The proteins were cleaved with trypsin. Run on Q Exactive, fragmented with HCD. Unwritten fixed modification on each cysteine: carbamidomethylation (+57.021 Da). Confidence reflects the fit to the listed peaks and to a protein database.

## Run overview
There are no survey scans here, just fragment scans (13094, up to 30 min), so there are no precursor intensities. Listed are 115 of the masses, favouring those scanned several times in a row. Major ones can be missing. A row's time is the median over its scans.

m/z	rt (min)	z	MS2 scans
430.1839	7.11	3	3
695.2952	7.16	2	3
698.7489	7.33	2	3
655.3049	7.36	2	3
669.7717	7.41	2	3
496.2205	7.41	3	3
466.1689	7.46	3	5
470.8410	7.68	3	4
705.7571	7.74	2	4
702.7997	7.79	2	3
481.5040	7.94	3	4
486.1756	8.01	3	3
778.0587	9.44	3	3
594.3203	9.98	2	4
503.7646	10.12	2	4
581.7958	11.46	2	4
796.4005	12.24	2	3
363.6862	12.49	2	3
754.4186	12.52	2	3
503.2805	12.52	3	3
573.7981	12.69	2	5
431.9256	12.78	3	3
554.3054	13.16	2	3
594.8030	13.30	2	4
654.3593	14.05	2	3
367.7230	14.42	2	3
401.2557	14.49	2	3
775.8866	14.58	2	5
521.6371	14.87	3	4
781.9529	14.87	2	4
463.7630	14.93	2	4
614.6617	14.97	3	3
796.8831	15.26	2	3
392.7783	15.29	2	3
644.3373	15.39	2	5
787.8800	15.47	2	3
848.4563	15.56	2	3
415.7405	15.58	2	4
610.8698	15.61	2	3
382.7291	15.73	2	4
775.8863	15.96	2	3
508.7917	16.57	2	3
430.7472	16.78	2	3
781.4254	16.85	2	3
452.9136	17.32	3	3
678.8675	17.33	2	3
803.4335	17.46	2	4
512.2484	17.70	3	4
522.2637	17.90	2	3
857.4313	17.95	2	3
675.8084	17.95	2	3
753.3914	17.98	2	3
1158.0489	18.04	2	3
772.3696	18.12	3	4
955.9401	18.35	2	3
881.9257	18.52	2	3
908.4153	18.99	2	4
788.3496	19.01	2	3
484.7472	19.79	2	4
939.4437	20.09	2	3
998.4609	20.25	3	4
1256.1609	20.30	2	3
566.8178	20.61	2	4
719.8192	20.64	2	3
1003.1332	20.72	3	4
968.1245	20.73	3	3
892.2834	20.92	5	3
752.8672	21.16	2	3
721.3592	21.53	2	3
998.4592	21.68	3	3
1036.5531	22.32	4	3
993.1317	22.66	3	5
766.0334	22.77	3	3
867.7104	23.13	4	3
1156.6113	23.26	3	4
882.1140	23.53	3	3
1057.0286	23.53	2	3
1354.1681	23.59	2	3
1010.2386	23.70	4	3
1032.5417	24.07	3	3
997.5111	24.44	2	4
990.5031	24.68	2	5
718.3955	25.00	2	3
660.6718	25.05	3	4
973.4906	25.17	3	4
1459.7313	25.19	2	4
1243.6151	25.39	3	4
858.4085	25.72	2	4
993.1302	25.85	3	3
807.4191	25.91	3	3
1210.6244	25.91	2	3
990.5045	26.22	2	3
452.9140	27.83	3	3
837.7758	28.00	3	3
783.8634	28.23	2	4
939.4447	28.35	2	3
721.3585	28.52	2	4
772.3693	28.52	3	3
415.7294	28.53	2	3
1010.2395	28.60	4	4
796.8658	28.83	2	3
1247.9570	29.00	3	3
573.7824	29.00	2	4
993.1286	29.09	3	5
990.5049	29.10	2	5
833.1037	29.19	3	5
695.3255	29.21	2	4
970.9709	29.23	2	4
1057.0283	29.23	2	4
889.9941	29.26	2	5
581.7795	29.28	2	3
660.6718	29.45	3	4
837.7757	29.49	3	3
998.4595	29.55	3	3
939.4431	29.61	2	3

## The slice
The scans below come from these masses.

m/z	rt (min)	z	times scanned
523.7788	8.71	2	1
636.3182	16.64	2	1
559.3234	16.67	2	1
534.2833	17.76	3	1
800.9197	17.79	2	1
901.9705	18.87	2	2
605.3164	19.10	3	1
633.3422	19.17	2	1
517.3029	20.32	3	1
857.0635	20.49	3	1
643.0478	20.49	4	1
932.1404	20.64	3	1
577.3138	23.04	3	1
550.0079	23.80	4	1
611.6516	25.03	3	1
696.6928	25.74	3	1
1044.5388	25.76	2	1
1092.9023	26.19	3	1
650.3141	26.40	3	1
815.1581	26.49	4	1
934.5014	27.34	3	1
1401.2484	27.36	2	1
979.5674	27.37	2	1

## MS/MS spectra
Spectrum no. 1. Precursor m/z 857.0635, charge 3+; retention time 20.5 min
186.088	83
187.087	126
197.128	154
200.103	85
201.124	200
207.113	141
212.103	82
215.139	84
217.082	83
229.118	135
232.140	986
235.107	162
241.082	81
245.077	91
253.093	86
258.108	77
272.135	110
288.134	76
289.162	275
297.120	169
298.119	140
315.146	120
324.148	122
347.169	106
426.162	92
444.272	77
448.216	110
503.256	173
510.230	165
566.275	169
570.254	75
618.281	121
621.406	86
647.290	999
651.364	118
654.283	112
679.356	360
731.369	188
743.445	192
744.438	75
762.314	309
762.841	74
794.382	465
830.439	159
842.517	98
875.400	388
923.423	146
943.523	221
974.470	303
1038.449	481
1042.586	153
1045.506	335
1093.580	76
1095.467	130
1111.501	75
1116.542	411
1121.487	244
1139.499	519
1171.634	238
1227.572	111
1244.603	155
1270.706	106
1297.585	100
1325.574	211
Identified fragments: 232.140 is y2 | 347.169 is y3 | 510.230 is y4 | 647.290 is y5 | 324.148 is y5++ | 762.314 is y6 | 875.400 is y7 | 974.470 is y8 | 1045.506 is y9 | 1116.542 is y10 | 1244.603 is y11 | 272.135 is b2 | 566.275 is b4 | 679.356 is b5 | 794.382 is b6 | 923.423 is b7 | 1038.449 is b8 | 1139.499 is b9 | 570.254 is b9++ | 1325.574 is b10 | 762.841 is b12++ | 315.146 is y5-H2O++ | 1227.572 is y11-NH3 | 1121.487 is b9-H2O | 654.283 is b10-H2O++ | 651.364 is a5 | 1111.501 is a9 | 1297.585 is a10 | 200.103 is QA internal | 201.124 is ID-CO internal | 217.082 is DT internal | 229.118 is ID internal | 245.077 is DE internal | 253.093 is DH internal | 288.134 is TW internal
Interpretation: RDFFIDEDTWQAAVIDHYDGR
Estimated probability: 99%

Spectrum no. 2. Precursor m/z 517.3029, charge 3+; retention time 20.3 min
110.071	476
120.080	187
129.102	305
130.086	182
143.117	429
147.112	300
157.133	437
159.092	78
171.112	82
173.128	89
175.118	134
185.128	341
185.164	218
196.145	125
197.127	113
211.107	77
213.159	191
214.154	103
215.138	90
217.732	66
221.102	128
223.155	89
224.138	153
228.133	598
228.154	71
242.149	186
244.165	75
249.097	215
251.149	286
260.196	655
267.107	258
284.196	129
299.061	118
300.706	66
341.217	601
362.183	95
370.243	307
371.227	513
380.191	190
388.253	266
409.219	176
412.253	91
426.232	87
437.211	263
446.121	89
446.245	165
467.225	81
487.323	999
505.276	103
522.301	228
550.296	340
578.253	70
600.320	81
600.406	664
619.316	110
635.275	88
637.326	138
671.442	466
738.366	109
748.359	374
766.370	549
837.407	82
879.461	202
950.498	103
Identified fragments: 147.112 is y1 | 260.196 is y2 | 388.253 is y3 | 487.323 is y4 | 244.165 is y4++ | 600.406 is y5 | 300.706 is y5++ | 671.442 is y6 | 171.112 is b2 | 437.211 is b4 | 550.296 is b5 | 637.326 is b6 | 766.370 is b7 | 879.461 is b8 | 950.498 is b9 | 129.102 is y1-H2O | 130.086 is y1-NH3 | 370.243 is y3-H2O | 371.227 is y3-NH3 | 619.316 is b6-H2O | 748.359 is b7-H2O | 143.117 is a2 | 409.219 is a4 | 522.301 is a5 | 157.133 is LA-CO internal | 185.128 is LA internal | 185.164 is LV-CO internal | 213.159 is LV internal | 214.154 is QL-CO internal | 223.155 is HL-CO internal | 228.133 is VQ internal | 242.149 is QL internal | 249.097 is EH-H2O internal | 251.149 is HL internal | 267.107 is EH internal | 284.196 is ALV internal | 341.217 is LVQ internal | 362.183 is IEH-H2O internal | 380.191 is IEH internal | 412.253 is ALVQ internal | 467.225 is EHLS internal | 110.071 is imm. H
Interpretation: GIEHLSELALVQLK
Estimated probability: 99%

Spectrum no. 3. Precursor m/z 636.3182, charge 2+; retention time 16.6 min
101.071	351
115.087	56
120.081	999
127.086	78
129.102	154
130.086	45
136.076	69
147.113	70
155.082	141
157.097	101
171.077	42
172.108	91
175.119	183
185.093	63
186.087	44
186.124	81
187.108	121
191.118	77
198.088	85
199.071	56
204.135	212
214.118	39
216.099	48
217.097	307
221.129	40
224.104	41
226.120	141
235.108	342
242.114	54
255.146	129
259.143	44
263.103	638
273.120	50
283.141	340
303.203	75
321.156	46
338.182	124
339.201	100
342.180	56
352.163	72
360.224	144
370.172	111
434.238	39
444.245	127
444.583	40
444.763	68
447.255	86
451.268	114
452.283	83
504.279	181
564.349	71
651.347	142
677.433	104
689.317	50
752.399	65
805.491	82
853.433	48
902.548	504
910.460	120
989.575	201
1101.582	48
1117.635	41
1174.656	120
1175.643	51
Identified fragments: 147.113 is y1 | 204.135 is y2 | 303.203 is y3 | 360.224 is y4 | 447.255 is y5 | 504.279 is y6 | 651.347 is y7 | 752.399 is y8 | 853.433 is y9 | 910.460 is y10 | 263.103 is b2 | 129.102 is y1-H2O | 130.086 is y1-NH3 | 186.124 is y2-H2O | 187.108 is y2-NH3 | 235.108 is a2 | 214.118 is GVG internal | 120.081 is imm. F
Interpretation: FDVGTTFGSGVGK
Estimated probability: 99%

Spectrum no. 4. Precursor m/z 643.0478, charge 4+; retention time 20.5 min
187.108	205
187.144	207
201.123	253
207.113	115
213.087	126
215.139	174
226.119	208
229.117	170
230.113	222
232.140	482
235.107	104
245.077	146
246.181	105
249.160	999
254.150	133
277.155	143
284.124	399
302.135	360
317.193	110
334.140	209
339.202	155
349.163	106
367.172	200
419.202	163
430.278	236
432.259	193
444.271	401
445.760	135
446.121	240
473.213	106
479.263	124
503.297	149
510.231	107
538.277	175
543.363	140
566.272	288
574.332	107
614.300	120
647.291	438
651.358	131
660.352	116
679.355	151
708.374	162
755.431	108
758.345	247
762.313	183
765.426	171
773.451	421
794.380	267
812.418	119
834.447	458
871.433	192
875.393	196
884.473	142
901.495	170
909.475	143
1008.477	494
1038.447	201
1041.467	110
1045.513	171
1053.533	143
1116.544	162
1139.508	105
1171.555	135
The same neutral mass as scan 1, in a different charge state and at about the same time. The peaks in common include that scan's b9, y2, y4, y5, y6, y7, y9 and y10.
Identified fragments: 232.140 is y2 | 510.231 is y4 | 647.291 is y5 | 762.313 is y6 | 875.393 is y7 | 1045.513 is y9 | 1116.544 is y10 | 419.202 is b3 | 566.272 is b4 | 679.355 is b5 | 794.380 is b6 | 1038.447 is b8 | 1139.508 is b9 | 614.300 is y11-NH3++ | 538.277 is a4 | 651.358 is a5
Interpretation: RDFFIDEDTWQAAVIDHYDGR
Estimated probability: 99%

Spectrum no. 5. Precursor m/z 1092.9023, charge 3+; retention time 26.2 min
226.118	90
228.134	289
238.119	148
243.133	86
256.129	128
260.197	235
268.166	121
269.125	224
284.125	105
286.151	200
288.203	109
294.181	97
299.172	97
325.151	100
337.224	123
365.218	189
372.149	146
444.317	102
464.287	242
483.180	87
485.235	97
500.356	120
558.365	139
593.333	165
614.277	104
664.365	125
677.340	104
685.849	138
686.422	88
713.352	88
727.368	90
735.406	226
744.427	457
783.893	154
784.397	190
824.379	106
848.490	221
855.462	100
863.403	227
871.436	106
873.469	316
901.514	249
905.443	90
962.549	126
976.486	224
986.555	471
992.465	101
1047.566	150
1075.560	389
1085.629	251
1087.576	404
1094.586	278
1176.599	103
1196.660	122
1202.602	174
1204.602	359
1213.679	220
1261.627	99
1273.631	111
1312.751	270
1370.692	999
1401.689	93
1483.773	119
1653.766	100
Identified fragments: 260.197 is y2 | 444.317 is y4 | 558.365 is y5 | 744.427 is y7 | 873.469 is y8 | 986.555 is y9 | 1085.629 is y10 | 1213.679 is y11 | 1312.751 is y12 | 286.151 is b2 | 677.340 is b5 | 863.403 is b7 | 976.486 is b8 | 1075.560 is b9 | 1204.602 is b10 | 1261.627 is b11 | 1653.766 is b15 | 1202.602 is b22++ | 855.462 is y8-H2O | 1196.660 is y11-NH3 | 269.125 is b2-NH3 | 1047.566 is a9 | 228.134 is VQ internal | 238.119 is GPT-H2O internal | 243.133 is EL internal | 256.129 is GPT internal | 299.172 is NAI internal | 372.149 is GENA internal
Interpretation: ERPFFGELVEGM[Oxidation]TSGPTIVQVLEGENAILK
Estimated probability: 99%

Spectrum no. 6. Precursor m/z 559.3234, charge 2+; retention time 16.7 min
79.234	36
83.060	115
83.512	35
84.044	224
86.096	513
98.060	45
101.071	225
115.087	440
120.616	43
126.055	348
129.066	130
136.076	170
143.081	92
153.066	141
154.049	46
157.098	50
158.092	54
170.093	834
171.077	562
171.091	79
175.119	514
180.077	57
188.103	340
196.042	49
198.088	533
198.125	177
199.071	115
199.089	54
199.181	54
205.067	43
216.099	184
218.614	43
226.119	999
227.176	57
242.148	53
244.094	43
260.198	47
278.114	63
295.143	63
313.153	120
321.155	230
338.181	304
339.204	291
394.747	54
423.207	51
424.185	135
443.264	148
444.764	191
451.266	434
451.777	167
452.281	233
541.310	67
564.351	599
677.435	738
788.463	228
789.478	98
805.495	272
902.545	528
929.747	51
Identified fragments: 175.119 is y1 | 338.181 is y2 | 451.266 is y3 | 564.351 is y4 | 677.435 is y5 | 805.495 is y6 | 902.545 is y7 | 451.777 is y7++ | 216.099 is b2 | 313.153 is b3 | 158.092 is y1-NH3 | 321.155 is y2-NH3 | 788.463 is y6-NH3 | 443.264 is y7-NH3++ | 198.088 is b2-H2O | 199.071 is b2-NH3 | 295.143 is b3-H2O | 424.185 is b4-NH3 | 101.071 is a1 | 188.103 is a2 | 198.125 is PQ-CO internal | 199.181 is LL-CO internal | 226.119 is PQ internal | 227.176 is LL internal | 242.148 is QL internal | 339.204 is PQL internal | 84.044 is imm. Q-NH3 | 86.096 is imm. L/I | 136.076 is imm. Y | 199.089 is b2-H2O M+1
Interpretation: QSPQLLIYR
Estimated probability: 99%

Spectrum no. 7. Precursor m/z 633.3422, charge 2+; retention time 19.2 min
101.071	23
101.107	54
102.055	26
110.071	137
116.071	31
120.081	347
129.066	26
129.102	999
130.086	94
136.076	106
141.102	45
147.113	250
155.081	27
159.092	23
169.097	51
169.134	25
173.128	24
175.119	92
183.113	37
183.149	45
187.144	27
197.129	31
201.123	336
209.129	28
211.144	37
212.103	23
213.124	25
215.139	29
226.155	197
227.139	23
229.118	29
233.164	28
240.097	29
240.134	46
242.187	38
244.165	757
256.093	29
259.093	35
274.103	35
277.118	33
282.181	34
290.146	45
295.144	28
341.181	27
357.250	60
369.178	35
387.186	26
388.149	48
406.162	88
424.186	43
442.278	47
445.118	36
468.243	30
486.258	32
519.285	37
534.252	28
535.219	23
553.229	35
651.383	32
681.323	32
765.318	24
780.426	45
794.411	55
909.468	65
Identified fragments: 147.113 is y1 | 244.165 is y2 | 357.250 is y3 | 651.383 is y5 | 780.426 is y6 | 909.468 is y7 | 519.285 is y8++ | 229.118 is b2 | 486.258 is b4 | 129.102 is y1-H2O | 130.086 is y1-NH3 | 226.155 is y2-H2O | 227.139 is y2-NH3 | 468.243 is b4-H2O | 201.123 is a2 | 183.149 is LP-CO internal | 211.144 is LP internal | 242.187 is LK internal | 259.093 is EE internal | 277.118 is EF internal | 295.144 is FF internal | 369.178 is KEE-H2O internal | 387.186 is KEE internal | 388.149 is EEF-H2O internal | 406.162 is EEF internal | 424.186 is EFF internal | 534.252 is KEEF internal | 553.229 is EEFF internal | 101.107 is imm. K | 102.055 is imm. E | 120.081 is imm. F
Interpretation: DLKEEFFLPK
Estimated probability: 99%

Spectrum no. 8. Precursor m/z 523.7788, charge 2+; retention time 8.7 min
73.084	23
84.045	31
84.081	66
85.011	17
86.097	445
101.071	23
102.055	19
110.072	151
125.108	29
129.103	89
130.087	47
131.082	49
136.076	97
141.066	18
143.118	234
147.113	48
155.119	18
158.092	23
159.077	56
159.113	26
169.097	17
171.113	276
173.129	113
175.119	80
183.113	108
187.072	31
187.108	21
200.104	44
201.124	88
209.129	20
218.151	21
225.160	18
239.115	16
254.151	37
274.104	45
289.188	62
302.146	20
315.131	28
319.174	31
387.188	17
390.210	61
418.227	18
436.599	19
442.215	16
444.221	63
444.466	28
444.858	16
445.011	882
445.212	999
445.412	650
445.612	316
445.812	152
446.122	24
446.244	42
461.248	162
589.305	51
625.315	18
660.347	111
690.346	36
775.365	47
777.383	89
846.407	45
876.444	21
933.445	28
Identified fragments: 147.113 is y1 | 218.151 is y2 | 289.188 is y3 | 418.227 is y4 | 690.346 is y7 | 777.383 is y8 | 876.444 is y9 | 171.113 is b2 | 129.103 is y1-H2O | 130.087 is y1-NH3 | 201.124 is y2-NH3 | 143.118 is a2 | 84.045 is imm. E-H2O | 84.081 is imm. K-NH3 | 102.055 is imm. E
Interpretation: VAVSSNAEAAK
Estimated probability: 90%

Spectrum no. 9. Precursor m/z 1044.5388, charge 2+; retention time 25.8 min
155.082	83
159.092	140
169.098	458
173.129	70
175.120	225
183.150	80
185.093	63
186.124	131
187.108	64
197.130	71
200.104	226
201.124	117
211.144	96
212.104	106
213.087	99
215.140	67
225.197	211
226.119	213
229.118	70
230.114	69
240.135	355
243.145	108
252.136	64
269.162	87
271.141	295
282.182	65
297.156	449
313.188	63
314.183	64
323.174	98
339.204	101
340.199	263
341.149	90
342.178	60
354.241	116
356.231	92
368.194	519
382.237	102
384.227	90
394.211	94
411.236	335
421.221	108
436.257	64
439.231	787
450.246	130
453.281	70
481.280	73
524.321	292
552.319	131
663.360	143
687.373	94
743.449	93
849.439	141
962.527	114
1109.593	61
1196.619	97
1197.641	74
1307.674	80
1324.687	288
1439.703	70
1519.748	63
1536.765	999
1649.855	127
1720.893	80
Identified fragments: 175.120 is y1 | 450.246 is y3 | 663.360 is y5 | 849.439 is y6 | 962.527 is y7 | 1109.593 is y8 | 1196.619 is y9 | 1324.687 is y10 | 1439.703 is y11 | 1536.765 is y12 | 1649.855 is y13 | 1720.893 is y14 | 169.098 is b2 | 240.135 is b3 | 297.156 is b4 | 368.194 is b5 | 439.231 is b6 | 552.319 is b7 | 1519.748 is y12-NH3 | 421.221 is b6-H2O | 269.162 is a4 | 340.199 is a5 | 411.236 is a6 | 524.321 is a7 | 183.150 is LP-CO internal | 185.093 is PD-CO internal | 200.104 is AAG internal | 211.144 is LP internal | 213.087 is PD internal | 271.141 is AAGA internal | 282.182 is ALP internal | 313.188 is GAAL internal | 341.149 is PDQ internal | 159.092 is imm. W
Interpretation: PAAGAALPDQSFLWNVFQR
Estimated probability: 99%

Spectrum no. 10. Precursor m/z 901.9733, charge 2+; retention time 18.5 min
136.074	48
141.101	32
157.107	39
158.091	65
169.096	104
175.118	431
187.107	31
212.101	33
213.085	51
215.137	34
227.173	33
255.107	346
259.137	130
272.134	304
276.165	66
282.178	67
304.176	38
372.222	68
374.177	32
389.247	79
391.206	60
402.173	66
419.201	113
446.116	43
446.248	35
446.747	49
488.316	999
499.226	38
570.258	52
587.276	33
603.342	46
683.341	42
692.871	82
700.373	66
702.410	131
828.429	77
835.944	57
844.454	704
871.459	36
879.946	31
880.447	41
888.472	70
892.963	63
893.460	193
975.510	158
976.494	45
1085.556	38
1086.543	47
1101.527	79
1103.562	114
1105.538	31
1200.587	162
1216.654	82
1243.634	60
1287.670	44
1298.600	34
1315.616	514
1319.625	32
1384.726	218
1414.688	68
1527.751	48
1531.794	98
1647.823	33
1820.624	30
Identified fragments: 175.118 is y1 | 276.165 is y2 | 389.247 is y3 | 488.316 is y4 | 603.342 is y5 | 702.410 is y6 | 888.472 is y8 | 975.510 is y9 | 1103.562 is y10 | 1216.654 is y11 | 1287.670 is y12 | 1384.726 is y13 | 692.871 is y13++ | 1531.794 is y14 | 844.454 is y15++ | 272.134 is b2 | 419.201 is b3 | 700.373 is b6 | 828.429 is b7 | 1101.527 is b10 | 1200.587 is b11 | 1315.616 is b12 | 1414.688 is b13 | 157.107 is y1-H2O | 158.091 is y1-NH3 | 259.137 is y2-NH3 | 372.222 is y3-NH3 | 1085.556 is y10-H2O | 1086.543 is y10-NH3 | 835.944 is y15-NH3++ | 255.107 is b2-NH3 | 402.173 is b3-NH3 | 499.226 is b4-NH3 | 570.258 is b5-NH3 | 683.341 is b6-NH3 | 1298.600 is b12-NH3 | 391.206 is a3 | 892.963 is prec-H2O++ | 893.460 is prec-NH3++ | 141.101 is PA-CO internal | 169.096 is PA internal | 215.137 is LT internal | 282.178 is PAL internal | 304.176 is RF internal
Interpretation: DRFPALQSGEVDVLTR
Estimated probability: 99%

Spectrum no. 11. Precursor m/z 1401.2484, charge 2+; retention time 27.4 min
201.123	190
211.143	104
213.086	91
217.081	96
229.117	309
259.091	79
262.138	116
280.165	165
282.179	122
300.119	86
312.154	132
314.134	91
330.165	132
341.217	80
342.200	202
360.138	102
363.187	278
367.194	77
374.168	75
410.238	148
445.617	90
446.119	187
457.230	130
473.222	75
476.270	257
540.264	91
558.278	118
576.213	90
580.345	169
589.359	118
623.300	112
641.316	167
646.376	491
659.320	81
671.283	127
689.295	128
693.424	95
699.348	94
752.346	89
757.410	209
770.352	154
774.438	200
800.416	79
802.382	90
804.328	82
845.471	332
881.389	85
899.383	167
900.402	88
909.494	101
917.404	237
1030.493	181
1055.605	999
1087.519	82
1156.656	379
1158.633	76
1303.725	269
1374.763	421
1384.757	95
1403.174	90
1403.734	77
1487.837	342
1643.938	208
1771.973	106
Identified fragments: 262.138 is y2 | 363.187 is y3 | 476.270 is y4 | 589.359 is y5 | 646.376 is y6 | 774.438 is y7 | 845.471 is y8 | 1055.605 is y10 | 1156.656 is y11 | 1303.725 is y12 | 1374.763 is y13 | 1487.837 is y14 | 1643.938 is y16 | 1771.973 is y18 | 229.117 is b2 | 342.200 is b3 | 457.230 is b4 | 558.278 is b5 | 659.320 is b6 | 917.404 is b8 | 1030.493 is b9 | 1087.519 is b10 | 757.410 is y7-NH3 | 540.264 is b5-H2O | 641.316 is b6-H2O | 770.352 is b7-H2O | 899.383 is b8-H2O | 201.123 is a2 | 211.143 is PL internal | 217.081 is DT internal | 259.091 is EE internal | 282.179 is PLA internal | 312.154 is LDT-H2O internal | 330.165 is LDT internal | 341.217 is AGVI internal | 360.138 is TEE internal | 410.238 is PLAQ internal | 473.222 is TEEL internal | 580.345 is PLAQGL internal
Interpretation: DLLDTTEELGAGVIAFTPLAQGLLTDK
Estimated probability: 99%

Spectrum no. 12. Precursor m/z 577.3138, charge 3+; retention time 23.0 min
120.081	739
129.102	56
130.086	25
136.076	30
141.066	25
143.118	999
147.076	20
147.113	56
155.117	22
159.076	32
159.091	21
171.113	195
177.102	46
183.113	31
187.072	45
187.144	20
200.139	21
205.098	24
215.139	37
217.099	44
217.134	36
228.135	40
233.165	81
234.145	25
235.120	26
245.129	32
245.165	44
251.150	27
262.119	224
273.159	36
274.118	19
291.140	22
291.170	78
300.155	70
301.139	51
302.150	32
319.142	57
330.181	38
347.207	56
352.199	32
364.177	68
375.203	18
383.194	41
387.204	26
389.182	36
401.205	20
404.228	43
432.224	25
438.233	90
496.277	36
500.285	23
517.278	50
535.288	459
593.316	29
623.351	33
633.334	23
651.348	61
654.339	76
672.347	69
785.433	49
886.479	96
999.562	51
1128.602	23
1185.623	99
Identified fragments: 147.113 is y1 | 234.145 is y2 | 291.170 is y3 | 438.233 is y4 | 535.288 is y5 | 672.347 is y6 | 785.433 is y7 | 886.479 is y8 | 999.562 is y9 | 500.285 is y9++ | 1128.602 is y10 | 1185.623 is y11 | 593.316 is y11++ | 171.113 is b2 | 228.135 is b3 | 432.224 is b5 | 129.102 is y1-H2O | 130.086 is y1-NH3 | 273.159 is y3-H2O | 517.278 is y5-H2O | 654.339 is y6-H2O | 143.118 is a2 | 200.139 is a3 | 404.228 is a5 | 159.076 is GE-CO internal | 177.102 is GF-CO internal | 187.072 is GE internal | 187.144 is LT-CO internal | 205.098 is GF internal | 215.139 is LT internal | 217.134 is PF-CO internal | 235.120 is HP internal | 245.129 is PF internal | 251.150 is LH internal | 262.119 is GGF internal | 300.155 is IGE internal | 302.150 is PFG internal | 352.199 is TLH internal | 375.203 is IGGF internal | 389.182 is PFGS internal | 401.205 is GELT internal | 120.081 is imm. F
Interpretation: GIGGFIGELTLHPFGSK
Estimated probability: 99%

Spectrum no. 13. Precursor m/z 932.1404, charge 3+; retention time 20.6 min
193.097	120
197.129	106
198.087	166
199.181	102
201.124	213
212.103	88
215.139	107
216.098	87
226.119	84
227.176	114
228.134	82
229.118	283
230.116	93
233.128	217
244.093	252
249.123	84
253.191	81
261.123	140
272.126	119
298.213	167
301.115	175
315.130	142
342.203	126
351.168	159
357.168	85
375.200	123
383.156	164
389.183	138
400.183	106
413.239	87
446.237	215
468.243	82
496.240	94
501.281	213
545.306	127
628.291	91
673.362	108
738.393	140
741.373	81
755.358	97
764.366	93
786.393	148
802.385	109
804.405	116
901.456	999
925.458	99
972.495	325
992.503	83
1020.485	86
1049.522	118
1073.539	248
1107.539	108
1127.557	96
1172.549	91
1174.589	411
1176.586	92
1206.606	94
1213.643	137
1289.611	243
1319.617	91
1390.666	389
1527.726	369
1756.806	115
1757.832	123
Identified fragments: 375.200 is y3 | 446.237 is y4 | 545.306 is y5 | 673.362 is y6 | 804.405 is y7 | 901.456 is y8 | 972.495 is y9 | 1073.539 is y10 | 1174.589 is y11 | 1289.611 is y12 | 1390.666 is y13 | 1527.726 is y14 | 764.366 is y14++ | 1049.522 is y19++ | 1127.557 is y21++ | 298.213 is b3 | 413.239 is b4 | 786.393 is y7-H2O | 755.358 is y14-H2O++ | 197.129 is LT-H2O internal | 199.181 is LI-CO internal | 201.124 is ID-CO internal | 212.103 is TQ-H2O internal | 215.139 is LT internal | 216.098 is DQ-CO internal | 227.176 is LI internal | 228.134 is QV internal | 229.118 is ID internal | 230.116 is TQ internal | 244.093 is DQ internal | 272.126 is GVD internal | 301.115 is DQG internal | 342.203 is LID internal | 400.183 is DQGV internal
Interpretation: ALIDQGVDILTQHTDTTAPMQVAAER
Estimated probability: 99%

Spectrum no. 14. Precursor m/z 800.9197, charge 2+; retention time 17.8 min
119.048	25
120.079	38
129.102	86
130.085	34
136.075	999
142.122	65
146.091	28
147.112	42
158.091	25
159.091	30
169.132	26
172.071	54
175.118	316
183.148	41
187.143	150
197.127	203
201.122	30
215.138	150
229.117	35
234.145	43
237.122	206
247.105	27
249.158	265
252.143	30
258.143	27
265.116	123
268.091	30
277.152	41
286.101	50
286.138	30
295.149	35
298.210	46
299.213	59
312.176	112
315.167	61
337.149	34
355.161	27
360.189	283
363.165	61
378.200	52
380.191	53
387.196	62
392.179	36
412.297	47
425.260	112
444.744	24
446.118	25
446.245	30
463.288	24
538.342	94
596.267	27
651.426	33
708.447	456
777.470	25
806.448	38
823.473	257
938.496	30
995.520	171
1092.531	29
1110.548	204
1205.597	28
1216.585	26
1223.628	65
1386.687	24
Identified fragments: 175.118 is y1 | 312.176 is y2 | 425.260 is y3 | 538.342 is y4 | 823.473 is y7 | 938.496 is y8 | 995.520 is y9 | 1110.548 is y10 | 1223.628 is y11 | 1386.687 is y12 | 215.138 is b2 | 378.200 is b3 | 158.091 is y1-NH3 | 295.149 is y2-NH3 | 806.448 is y7-NH3 | 1092.531 is y10-H2O | 197.127 is b2-H2O | 360.189 is b3-H2O | 187.143 is a2 | 201.122 is ID-CO internal | 229.117 is ID internal | 237.122 is TY-CO internal | 247.105 is TY-H2O internal | 249.158 is YI-CO internal | 265.116 is TY internal | 277.152 is YI internal | 286.138 is IDG internal | 392.179 is YID internal | 136.075 is imm. Y
Interpretation: ITYIDGDEGVLLHR
Estimated probability: 99%

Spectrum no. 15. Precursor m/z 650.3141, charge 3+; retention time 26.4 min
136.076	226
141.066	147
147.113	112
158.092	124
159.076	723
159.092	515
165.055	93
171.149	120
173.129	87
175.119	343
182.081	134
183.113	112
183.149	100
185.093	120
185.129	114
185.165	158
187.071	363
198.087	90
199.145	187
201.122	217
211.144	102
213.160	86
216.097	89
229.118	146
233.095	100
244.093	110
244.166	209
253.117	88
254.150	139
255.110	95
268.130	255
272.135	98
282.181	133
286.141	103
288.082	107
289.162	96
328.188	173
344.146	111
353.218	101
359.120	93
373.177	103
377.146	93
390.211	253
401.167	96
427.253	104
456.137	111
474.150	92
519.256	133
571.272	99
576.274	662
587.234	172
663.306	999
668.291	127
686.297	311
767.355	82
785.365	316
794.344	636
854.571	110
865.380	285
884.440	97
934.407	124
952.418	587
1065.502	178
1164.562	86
Identified fragments: 175.119 is y1 | 289.162 is y2 | 390.211 is y3 | 519.256 is y4 | 576.274 is y5 | 663.306 is y6 | 794.344 is y7 | 865.380 is y8 | 952.418 is y9 | 1065.502 is y10 | 1164.562 is y11 | 187.071 is b2 | 244.093 is b3 | 359.120 is b4 | 474.150 is b5 | 587.234 is b6 | 686.297 is b7 | 785.365 is b8 | 884.440 is b9 | 158.092 is y1-NH3 | 272.135 is y2-NH3 | 373.177 is y3-NH3 | 934.407 is y9-H2O | 456.137 is b5-H2O | 668.291 is b7-H2O | 767.355 is b8-H2O | 159.076 is a2 | 216.097 is a3 | 171.149 is VV-CO internal | 173.129 is LS-CO internal | 183.113 is LS-H2O internal | 185.165 is LV-CO internal | 199.145 is VV internal | 201.122 is LS internal | 213.160 is LV internal | 229.118 is DL internal | 288.082 is GDD internal | 328.188 is DLV internal | 344.146 is DDL internal | 377.146 is SAMS internal | 401.167 is GDDL internal | 427.253 is DLVV internal
Interpretation: DAGDDLVVVLSAMSGETNR
Estimated probability: 99%

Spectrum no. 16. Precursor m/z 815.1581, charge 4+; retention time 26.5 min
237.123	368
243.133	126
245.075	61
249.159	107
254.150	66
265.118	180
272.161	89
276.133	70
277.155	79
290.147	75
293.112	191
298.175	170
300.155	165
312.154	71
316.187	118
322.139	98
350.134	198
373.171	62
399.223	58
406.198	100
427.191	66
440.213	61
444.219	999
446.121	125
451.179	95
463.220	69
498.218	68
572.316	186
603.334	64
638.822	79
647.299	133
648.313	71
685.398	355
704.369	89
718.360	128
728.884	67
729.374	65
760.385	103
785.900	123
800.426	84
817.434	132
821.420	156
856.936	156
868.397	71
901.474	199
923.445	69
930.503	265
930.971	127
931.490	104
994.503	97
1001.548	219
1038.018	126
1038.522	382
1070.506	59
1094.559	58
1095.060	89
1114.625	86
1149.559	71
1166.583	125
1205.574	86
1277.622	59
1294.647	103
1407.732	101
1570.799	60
Identified fragments: 290.147 is y2 | 444.219 is y4 | 572.316 is y5 | 685.398 is y6 | 800.426 is y7 | 901.474 is y8 | 1038.522 is y9 | 1166.583 is y10 | 1294.647 is y11 | 1407.732 is y12 | 704.369 is y12++ | 1570.799 is y13 | 785.900 is y13++ | 821.420 is y14++ | 856.936 is y15++ | 994.503 is y18++ | 1038.018 is y19++ | 1094.559 is y20++ | 316.187 is b3 | 1070.506 is b9 | 427.191 is y4-NH3 | 1149.559 is y10-NH3 | 1277.622 is y11-NH3 | 638.822 is y11-H2O++ | 298.175 is b3-H2O | 647.299 is b6-H2O | 760.385 is b7-H2O | 923.445 is b8-H2O | 237.123 is TY-CO internal | 243.133 is EL internal | 249.159 is LY-CO internal | 265.118 is TY internal | 276.133 is GAF internal | 277.155 is LY internal | 293.112 is YE internal | 300.155 is GEL internal | 322.139 is TYG internal | 350.134 is YGE internal | 406.198 is ELY internal | 451.179 is TYGE internal | 463.220 is YGEL internal | 1095.060 is y20++ M+1
Interpretation: TITYGELYELSGAFAAYLQQHTDLKPGDR
Estimated probability: 99%
Probable co-eluting peptide: SLADELALVDVLEDK, 2+, precursor 815.43. Ions: 272.161 is b3 | 603.334 is y5 | 718.360 is y6 | 817.434 is y7 | 1001.548 is y9

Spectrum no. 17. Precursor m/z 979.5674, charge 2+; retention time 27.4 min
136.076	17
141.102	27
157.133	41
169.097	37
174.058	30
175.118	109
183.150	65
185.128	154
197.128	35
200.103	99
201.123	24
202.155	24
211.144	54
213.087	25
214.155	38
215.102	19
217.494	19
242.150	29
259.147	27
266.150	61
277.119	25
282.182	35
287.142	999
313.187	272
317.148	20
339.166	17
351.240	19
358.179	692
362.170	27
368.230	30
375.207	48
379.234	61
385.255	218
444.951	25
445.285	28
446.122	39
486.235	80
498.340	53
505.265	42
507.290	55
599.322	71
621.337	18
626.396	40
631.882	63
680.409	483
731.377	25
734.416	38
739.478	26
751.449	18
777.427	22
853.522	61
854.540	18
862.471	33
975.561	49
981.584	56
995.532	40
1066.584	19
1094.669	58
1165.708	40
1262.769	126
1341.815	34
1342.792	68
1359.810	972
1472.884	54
Identified fragments: 175.118 is y1 | 385.255 is y3 | 498.340 is y4 | 626.396 is y5 | 739.478 is y6 | 853.522 is y7 | 981.584 is y8 | 1094.669 is y9 | 1165.708 is y10 | 1262.769 is y11 | 631.882 is y11++ | 1359.810 is y12 | 680.409 is y12++ | 1472.884 is y13 | 174.058 is b1 | 287.142 is b2 | 358.179 is b3 | 486.235 is b4 | 599.322 is b5 | 368.230 is y3-NH3 | 1342.792 is y12-NH3 | 259.147 is a2 | 141.102 is PA-CO internal | 157.133 is LA-CO internal | 169.097 is PA internal | 183.150 is LP-CO internal | 185.128 is LA internal | 200.103 is AQ internal | 211.144 is LP internal | 214.155 is QL-CO internal | 242.150 is QL internal | 266.150 is PPA internal | 282.182 is PAL internal | 313.187 is LAQ internal | 379.234 is LPPA internal | 507.290 is PPALQ internal | 621.337 is PPALQN internal
Interpretation: [Acetyl]-MLAQLPPALQNLQLPLR
Estimated probability: 99%

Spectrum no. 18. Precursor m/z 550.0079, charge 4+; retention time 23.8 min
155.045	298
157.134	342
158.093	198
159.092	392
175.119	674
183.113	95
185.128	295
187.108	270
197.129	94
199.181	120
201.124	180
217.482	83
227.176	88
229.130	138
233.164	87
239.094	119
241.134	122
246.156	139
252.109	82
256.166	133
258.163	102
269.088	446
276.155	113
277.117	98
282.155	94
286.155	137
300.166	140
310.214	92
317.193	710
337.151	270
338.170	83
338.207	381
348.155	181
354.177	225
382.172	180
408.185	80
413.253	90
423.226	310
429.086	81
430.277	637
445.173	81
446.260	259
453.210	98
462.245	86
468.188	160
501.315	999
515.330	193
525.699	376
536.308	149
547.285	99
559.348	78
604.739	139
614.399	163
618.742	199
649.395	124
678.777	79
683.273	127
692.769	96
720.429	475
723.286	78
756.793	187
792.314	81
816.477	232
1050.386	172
Identified fragments: 175.119 is y1 | 246.156 is y2 | 317.193 is y3 | 430.277 is y4 | 501.315 is y5 | 614.399 is y6 | 683.273 is b6 | 468.188 is b8++ | 1050.386 is b9 | 525.699 is b9++ | 618.742 is b10++ | 756.793 is b12++ | 792.314 is b13++ | 158.093 is y1-NH3 | 229.130 is y2-NH3 | 300.166 is y3-NH3 | 413.253 is y4-NH3 | 157.134 is AI-CO internal | 185.128 is AI internal | 256.166 is AIA internal | 277.117 is FE internal | 348.155 is FEA internal | 159.092 is imm. W
Interpretation: DPDHAFDHDWFEAIALAAR
Estimated probability: 99%

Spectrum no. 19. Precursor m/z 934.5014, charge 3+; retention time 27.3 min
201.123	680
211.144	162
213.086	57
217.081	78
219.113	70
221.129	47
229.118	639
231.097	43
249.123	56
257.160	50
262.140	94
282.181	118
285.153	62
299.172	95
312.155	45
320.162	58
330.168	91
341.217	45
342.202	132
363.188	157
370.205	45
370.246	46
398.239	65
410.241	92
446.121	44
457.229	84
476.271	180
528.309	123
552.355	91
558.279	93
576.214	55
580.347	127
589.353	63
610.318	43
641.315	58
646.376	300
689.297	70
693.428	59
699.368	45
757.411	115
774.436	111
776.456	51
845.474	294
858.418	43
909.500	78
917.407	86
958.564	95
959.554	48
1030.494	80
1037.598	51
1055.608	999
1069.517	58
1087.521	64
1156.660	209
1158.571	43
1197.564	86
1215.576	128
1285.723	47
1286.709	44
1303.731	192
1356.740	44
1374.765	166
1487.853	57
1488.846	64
Same neutral mass as scan 11, in a different charge state and at about the same time. Shared peaks include that scan's y6, y7, y8, y10, y11, y12, y13 and y14.
Identified fragments: 262.140 is y2 | 363.188 is y3 | 476.271 is y4 | 589.353 is y5 | 646.376 is y6 | 774.436 is y7 | 845.474 is y8 | 958.564 is y9 | 1055.608 is y10 | 528.309 is y10++ | 1156.660 is y11 | 1303.731 is y12 | 1374.765 is y13 | 1487.853 is y14 | 229.118 is b2 | 342.202 is b3 | 457.229 is b4 | 558.279 is b5 | 917.407 is b8 | 1030.494 is b9 | 1087.521 is b10 | 1215.576 is b12 | 757.411 is y7-NH3 | 1037.598 is y10-H2O | 1285.723 is y12-H2O | 1286.709 is y12-NH3 | 641.315 is b6-H2O | 1197.564 is b12-H2O | 201.123 is a2 | 211.144 is PL internal | 213.086 is TE-H2O internal | 217.081 is DT internal | 219.113 is AF internal | 221.129 is FT-CO internal | 231.097 is TE internal | 249.123 is FT internal | 282.181 is PLA internal | 299.172 is QGL internal | 312.155 is LDT-H2O internal | 320.162 is AFT internal | 330.168 is LDT internal | 341.217 is AGVI internal | 410.241 is PLAQ internal | 580.347 is PLAQGL internal | 1488.846 is y14 M+1
Interpretation: DLLDTTEELGAGVIAFTPLAQGLLTDK
Estimated probability: 99%

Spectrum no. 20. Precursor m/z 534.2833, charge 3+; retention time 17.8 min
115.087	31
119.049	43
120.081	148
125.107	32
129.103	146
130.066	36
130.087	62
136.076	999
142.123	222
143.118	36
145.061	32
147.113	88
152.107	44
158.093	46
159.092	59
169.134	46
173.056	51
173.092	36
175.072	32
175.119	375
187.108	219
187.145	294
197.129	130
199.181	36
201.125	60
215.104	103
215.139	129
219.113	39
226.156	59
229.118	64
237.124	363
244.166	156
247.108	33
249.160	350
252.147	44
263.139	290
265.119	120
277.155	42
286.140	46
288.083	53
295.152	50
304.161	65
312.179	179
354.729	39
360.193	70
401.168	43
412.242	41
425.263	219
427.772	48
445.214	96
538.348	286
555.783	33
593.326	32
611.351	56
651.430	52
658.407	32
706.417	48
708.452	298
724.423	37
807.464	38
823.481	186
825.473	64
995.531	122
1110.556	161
The same neutral mass as scan 14, at another charge and at about the same time. The peaks in common include that scan's b2, y1, y2, y3, y4, y7, y9 and y10.
Identified fragments: 175.119 is y1 | 312.179 is y2 | 425.263 is y3 | 538.348 is y4 | 823.481 is y7 | 412.242 is y7++ | 995.531 is y9 | 1110.556 is y10 | 555.783 is y10++ | 215.139 is b2 | 158.093 is y1-NH3 | 295.152 is y2-NH3 | 197.129 is b2-H2O | 360.193 is b3-H2O | 187.145 is a2 | 145.061 is DG-CO internal | 173.056 is DG internal | 201.125 is ID-CO internal | 229.118 is ID internal | 237.124 is TY-CO internal | 247.108 is TY-H2O internal | 249.160 is YI-CO internal | 265.119 is TY internal | 277.155 is YI internal | 286.140 is IDG internal | 288.083 is DGD internal | 401.168 is IDGD internal | 136.076 is imm. Y
Interpretation: ITYIDGDEGVLLHR
Estimated probability: 99%

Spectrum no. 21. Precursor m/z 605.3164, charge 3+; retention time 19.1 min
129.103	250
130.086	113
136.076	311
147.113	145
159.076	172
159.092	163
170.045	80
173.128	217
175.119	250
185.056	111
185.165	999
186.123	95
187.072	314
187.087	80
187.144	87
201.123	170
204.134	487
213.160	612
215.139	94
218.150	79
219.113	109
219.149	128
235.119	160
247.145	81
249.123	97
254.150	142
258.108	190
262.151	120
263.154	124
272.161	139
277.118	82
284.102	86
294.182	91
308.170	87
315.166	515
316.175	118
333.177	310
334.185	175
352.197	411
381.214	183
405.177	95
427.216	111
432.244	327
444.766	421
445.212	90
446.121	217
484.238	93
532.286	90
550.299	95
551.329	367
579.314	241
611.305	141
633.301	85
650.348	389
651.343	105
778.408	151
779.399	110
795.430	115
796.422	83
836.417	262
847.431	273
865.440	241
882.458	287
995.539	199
Identified fragments: 147.113 is y1 | 204.134 is y2 | 333.177 is y3 | 432.244 is y4 | 579.314 is y5 | 650.348 is y6 | 779.399 is y7 | 836.417 is y8 | 215.139 is b2 | 352.197 is b3 | 550.299 is b5 | 778.408 is b7 | 865.440 is b8 | 129.103 is y1-H2O | 130.086 is y1-NH3 | 186.123 is y2-H2O | 315.166 is y3-H2O | 334.185 is b3-H2O | 532.286 is b5-H2O | 847.431 is b8-H2O | 187.144 is a2 | 258.108 is GEA internal | 405.177 is GEAF internal | 427.216 is PTLD internal
Interpretation: LTHPTLDSLGEAFVEGK
Estimated probability: 99%

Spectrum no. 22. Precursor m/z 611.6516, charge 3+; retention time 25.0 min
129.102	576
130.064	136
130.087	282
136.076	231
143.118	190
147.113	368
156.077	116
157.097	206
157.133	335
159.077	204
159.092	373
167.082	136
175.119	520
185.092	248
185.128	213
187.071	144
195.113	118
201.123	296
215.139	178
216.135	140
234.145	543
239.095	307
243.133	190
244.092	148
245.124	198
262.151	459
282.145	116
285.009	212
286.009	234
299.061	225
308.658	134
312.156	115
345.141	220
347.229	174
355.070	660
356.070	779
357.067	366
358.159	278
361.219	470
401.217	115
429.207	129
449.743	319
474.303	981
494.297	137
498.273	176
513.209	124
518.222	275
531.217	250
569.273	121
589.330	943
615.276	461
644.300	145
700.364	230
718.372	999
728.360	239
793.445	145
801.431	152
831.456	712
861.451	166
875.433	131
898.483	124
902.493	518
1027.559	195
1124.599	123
Identified fragments: 175.119 is y1 | 262.151 is y2 | 361.219 is y3 | 474.303 is y4 | 589.330 is y5 | 718.372 is y6 | 831.456 is y7 | 902.493 is y8 | 159.077 is b2 | 345.141 is b4 | 531.217 is b5 | 644.300 is b6 | 245.124 is y2-NH3 | 700.364 is y6-H2O | 513.209 is b5-H2O | 244.092 is GGE internal | 358.159 is LED internal | 159.092 is imm. W
Interpretation: TGGEWISSLALEDLVSR
Estimated probability: 99%

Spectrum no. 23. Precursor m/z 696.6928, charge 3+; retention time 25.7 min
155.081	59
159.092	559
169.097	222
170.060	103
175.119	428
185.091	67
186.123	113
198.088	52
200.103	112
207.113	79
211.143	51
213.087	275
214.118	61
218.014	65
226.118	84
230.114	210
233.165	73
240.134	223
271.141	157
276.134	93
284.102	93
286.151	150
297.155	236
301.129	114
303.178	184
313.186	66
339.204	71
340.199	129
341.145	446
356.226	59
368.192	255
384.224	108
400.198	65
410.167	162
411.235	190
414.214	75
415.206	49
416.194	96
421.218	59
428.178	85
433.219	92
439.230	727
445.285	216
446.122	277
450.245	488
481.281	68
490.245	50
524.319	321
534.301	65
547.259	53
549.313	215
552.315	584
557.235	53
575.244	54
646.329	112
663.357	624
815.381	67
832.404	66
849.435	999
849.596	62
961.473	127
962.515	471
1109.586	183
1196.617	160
The same neutral mass as scan 9, at another charge and at about the same time. The peaks in common include scan 9's b7, y1, y3, y5, y6, y7, y8 and y9.
Identified fragments: 175.119 is y1 | 303.178 is y2 | 450.245 is y3 | 549.313 is y4 | 663.357 is y5 | 849.435 is y6 | 962.515 is y7 | 1109.586 is y8 | 1196.617 is y9 | 169.097 is b2 | 240.134 is b3 | 297.155 is b4 | 368.192 is b5 | 439.230 is b6 | 552.315 is b7 | 286.151 is y2-NH3 | 433.219 is y3-NH3 | 646.329 is y5-NH3 | 832.404 is y6-NH3 | 421.218 is b6-H2O | 534.301 is b7-H2O | 961.473 is b11-H2O | 340.199 is a5 | 411.235 is a6 | 524.319 is a7 | 185.091 is PD-CO internal | 186.123 is NV-CO internal | 200.103 is AAG internal | 211.143 is LP internal | 213.087 is PD internal | 214.118 is NV internal | 271.141 is AAGA internal | 276.134 is FQ internal | 301.129 is WN internal | 313.186 is GAAL internal | 341.145 is PDQ internal | 400.198 is WNV internal | 414.214 is LWN internal | 428.178 is PDQS internal | 575.244 is PDQSF internal | 159.092 is imm. W
Interpretation: PAAGAALPDQSFLWNVFQR
Estimated probability: 99%

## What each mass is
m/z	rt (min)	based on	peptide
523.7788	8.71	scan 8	VAVSSNAEAAK
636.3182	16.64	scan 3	FDVGTTFGSGVGK
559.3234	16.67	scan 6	QSPQLLIYR
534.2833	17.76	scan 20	ITYIDGDEGVLLHR
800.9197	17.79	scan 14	ITYIDGDEGVLLHR
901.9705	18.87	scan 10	DRFPALQSGEVDVLTR
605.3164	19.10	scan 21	LTHPTLDSLGEAFVEGK
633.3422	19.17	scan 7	DLKEEFFLPK
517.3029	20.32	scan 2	GIEHLSELALVQLK
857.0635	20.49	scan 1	RDFFIDEDTWQAAVIDHYDGR
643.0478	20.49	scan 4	RDFFIDEDTWQAAVIDHYDGR
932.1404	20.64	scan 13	ALIDQGVDILTQHTDTTAPMQVAAER
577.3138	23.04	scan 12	GIGGFIGELTLHPFGSK
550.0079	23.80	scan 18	DPDHAFDHDWFEAIALAAR
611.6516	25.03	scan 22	TGGEWISSLALEDLVSR
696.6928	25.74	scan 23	PAAGAALPDQSFLWNVFQR
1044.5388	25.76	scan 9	PAAGAALPDQSFLWNVFQR
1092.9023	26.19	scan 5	ERPFFGELVEGM[Oxidation]TSGPTIVQVLEGENAILK
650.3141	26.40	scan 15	DAGDDLVVVLSAMSGETNR
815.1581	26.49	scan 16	TITYGELYELSGAFAAYLQQHTDLKPGDR
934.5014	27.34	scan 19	DLLDTTEELGAGVIAFTPLAQGLLTDK
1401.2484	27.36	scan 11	DLLDTTEELGAGVIAFTPLAQGLLTDK
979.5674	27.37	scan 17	[Acetyl]-MLAQLPPALQNLQLPLR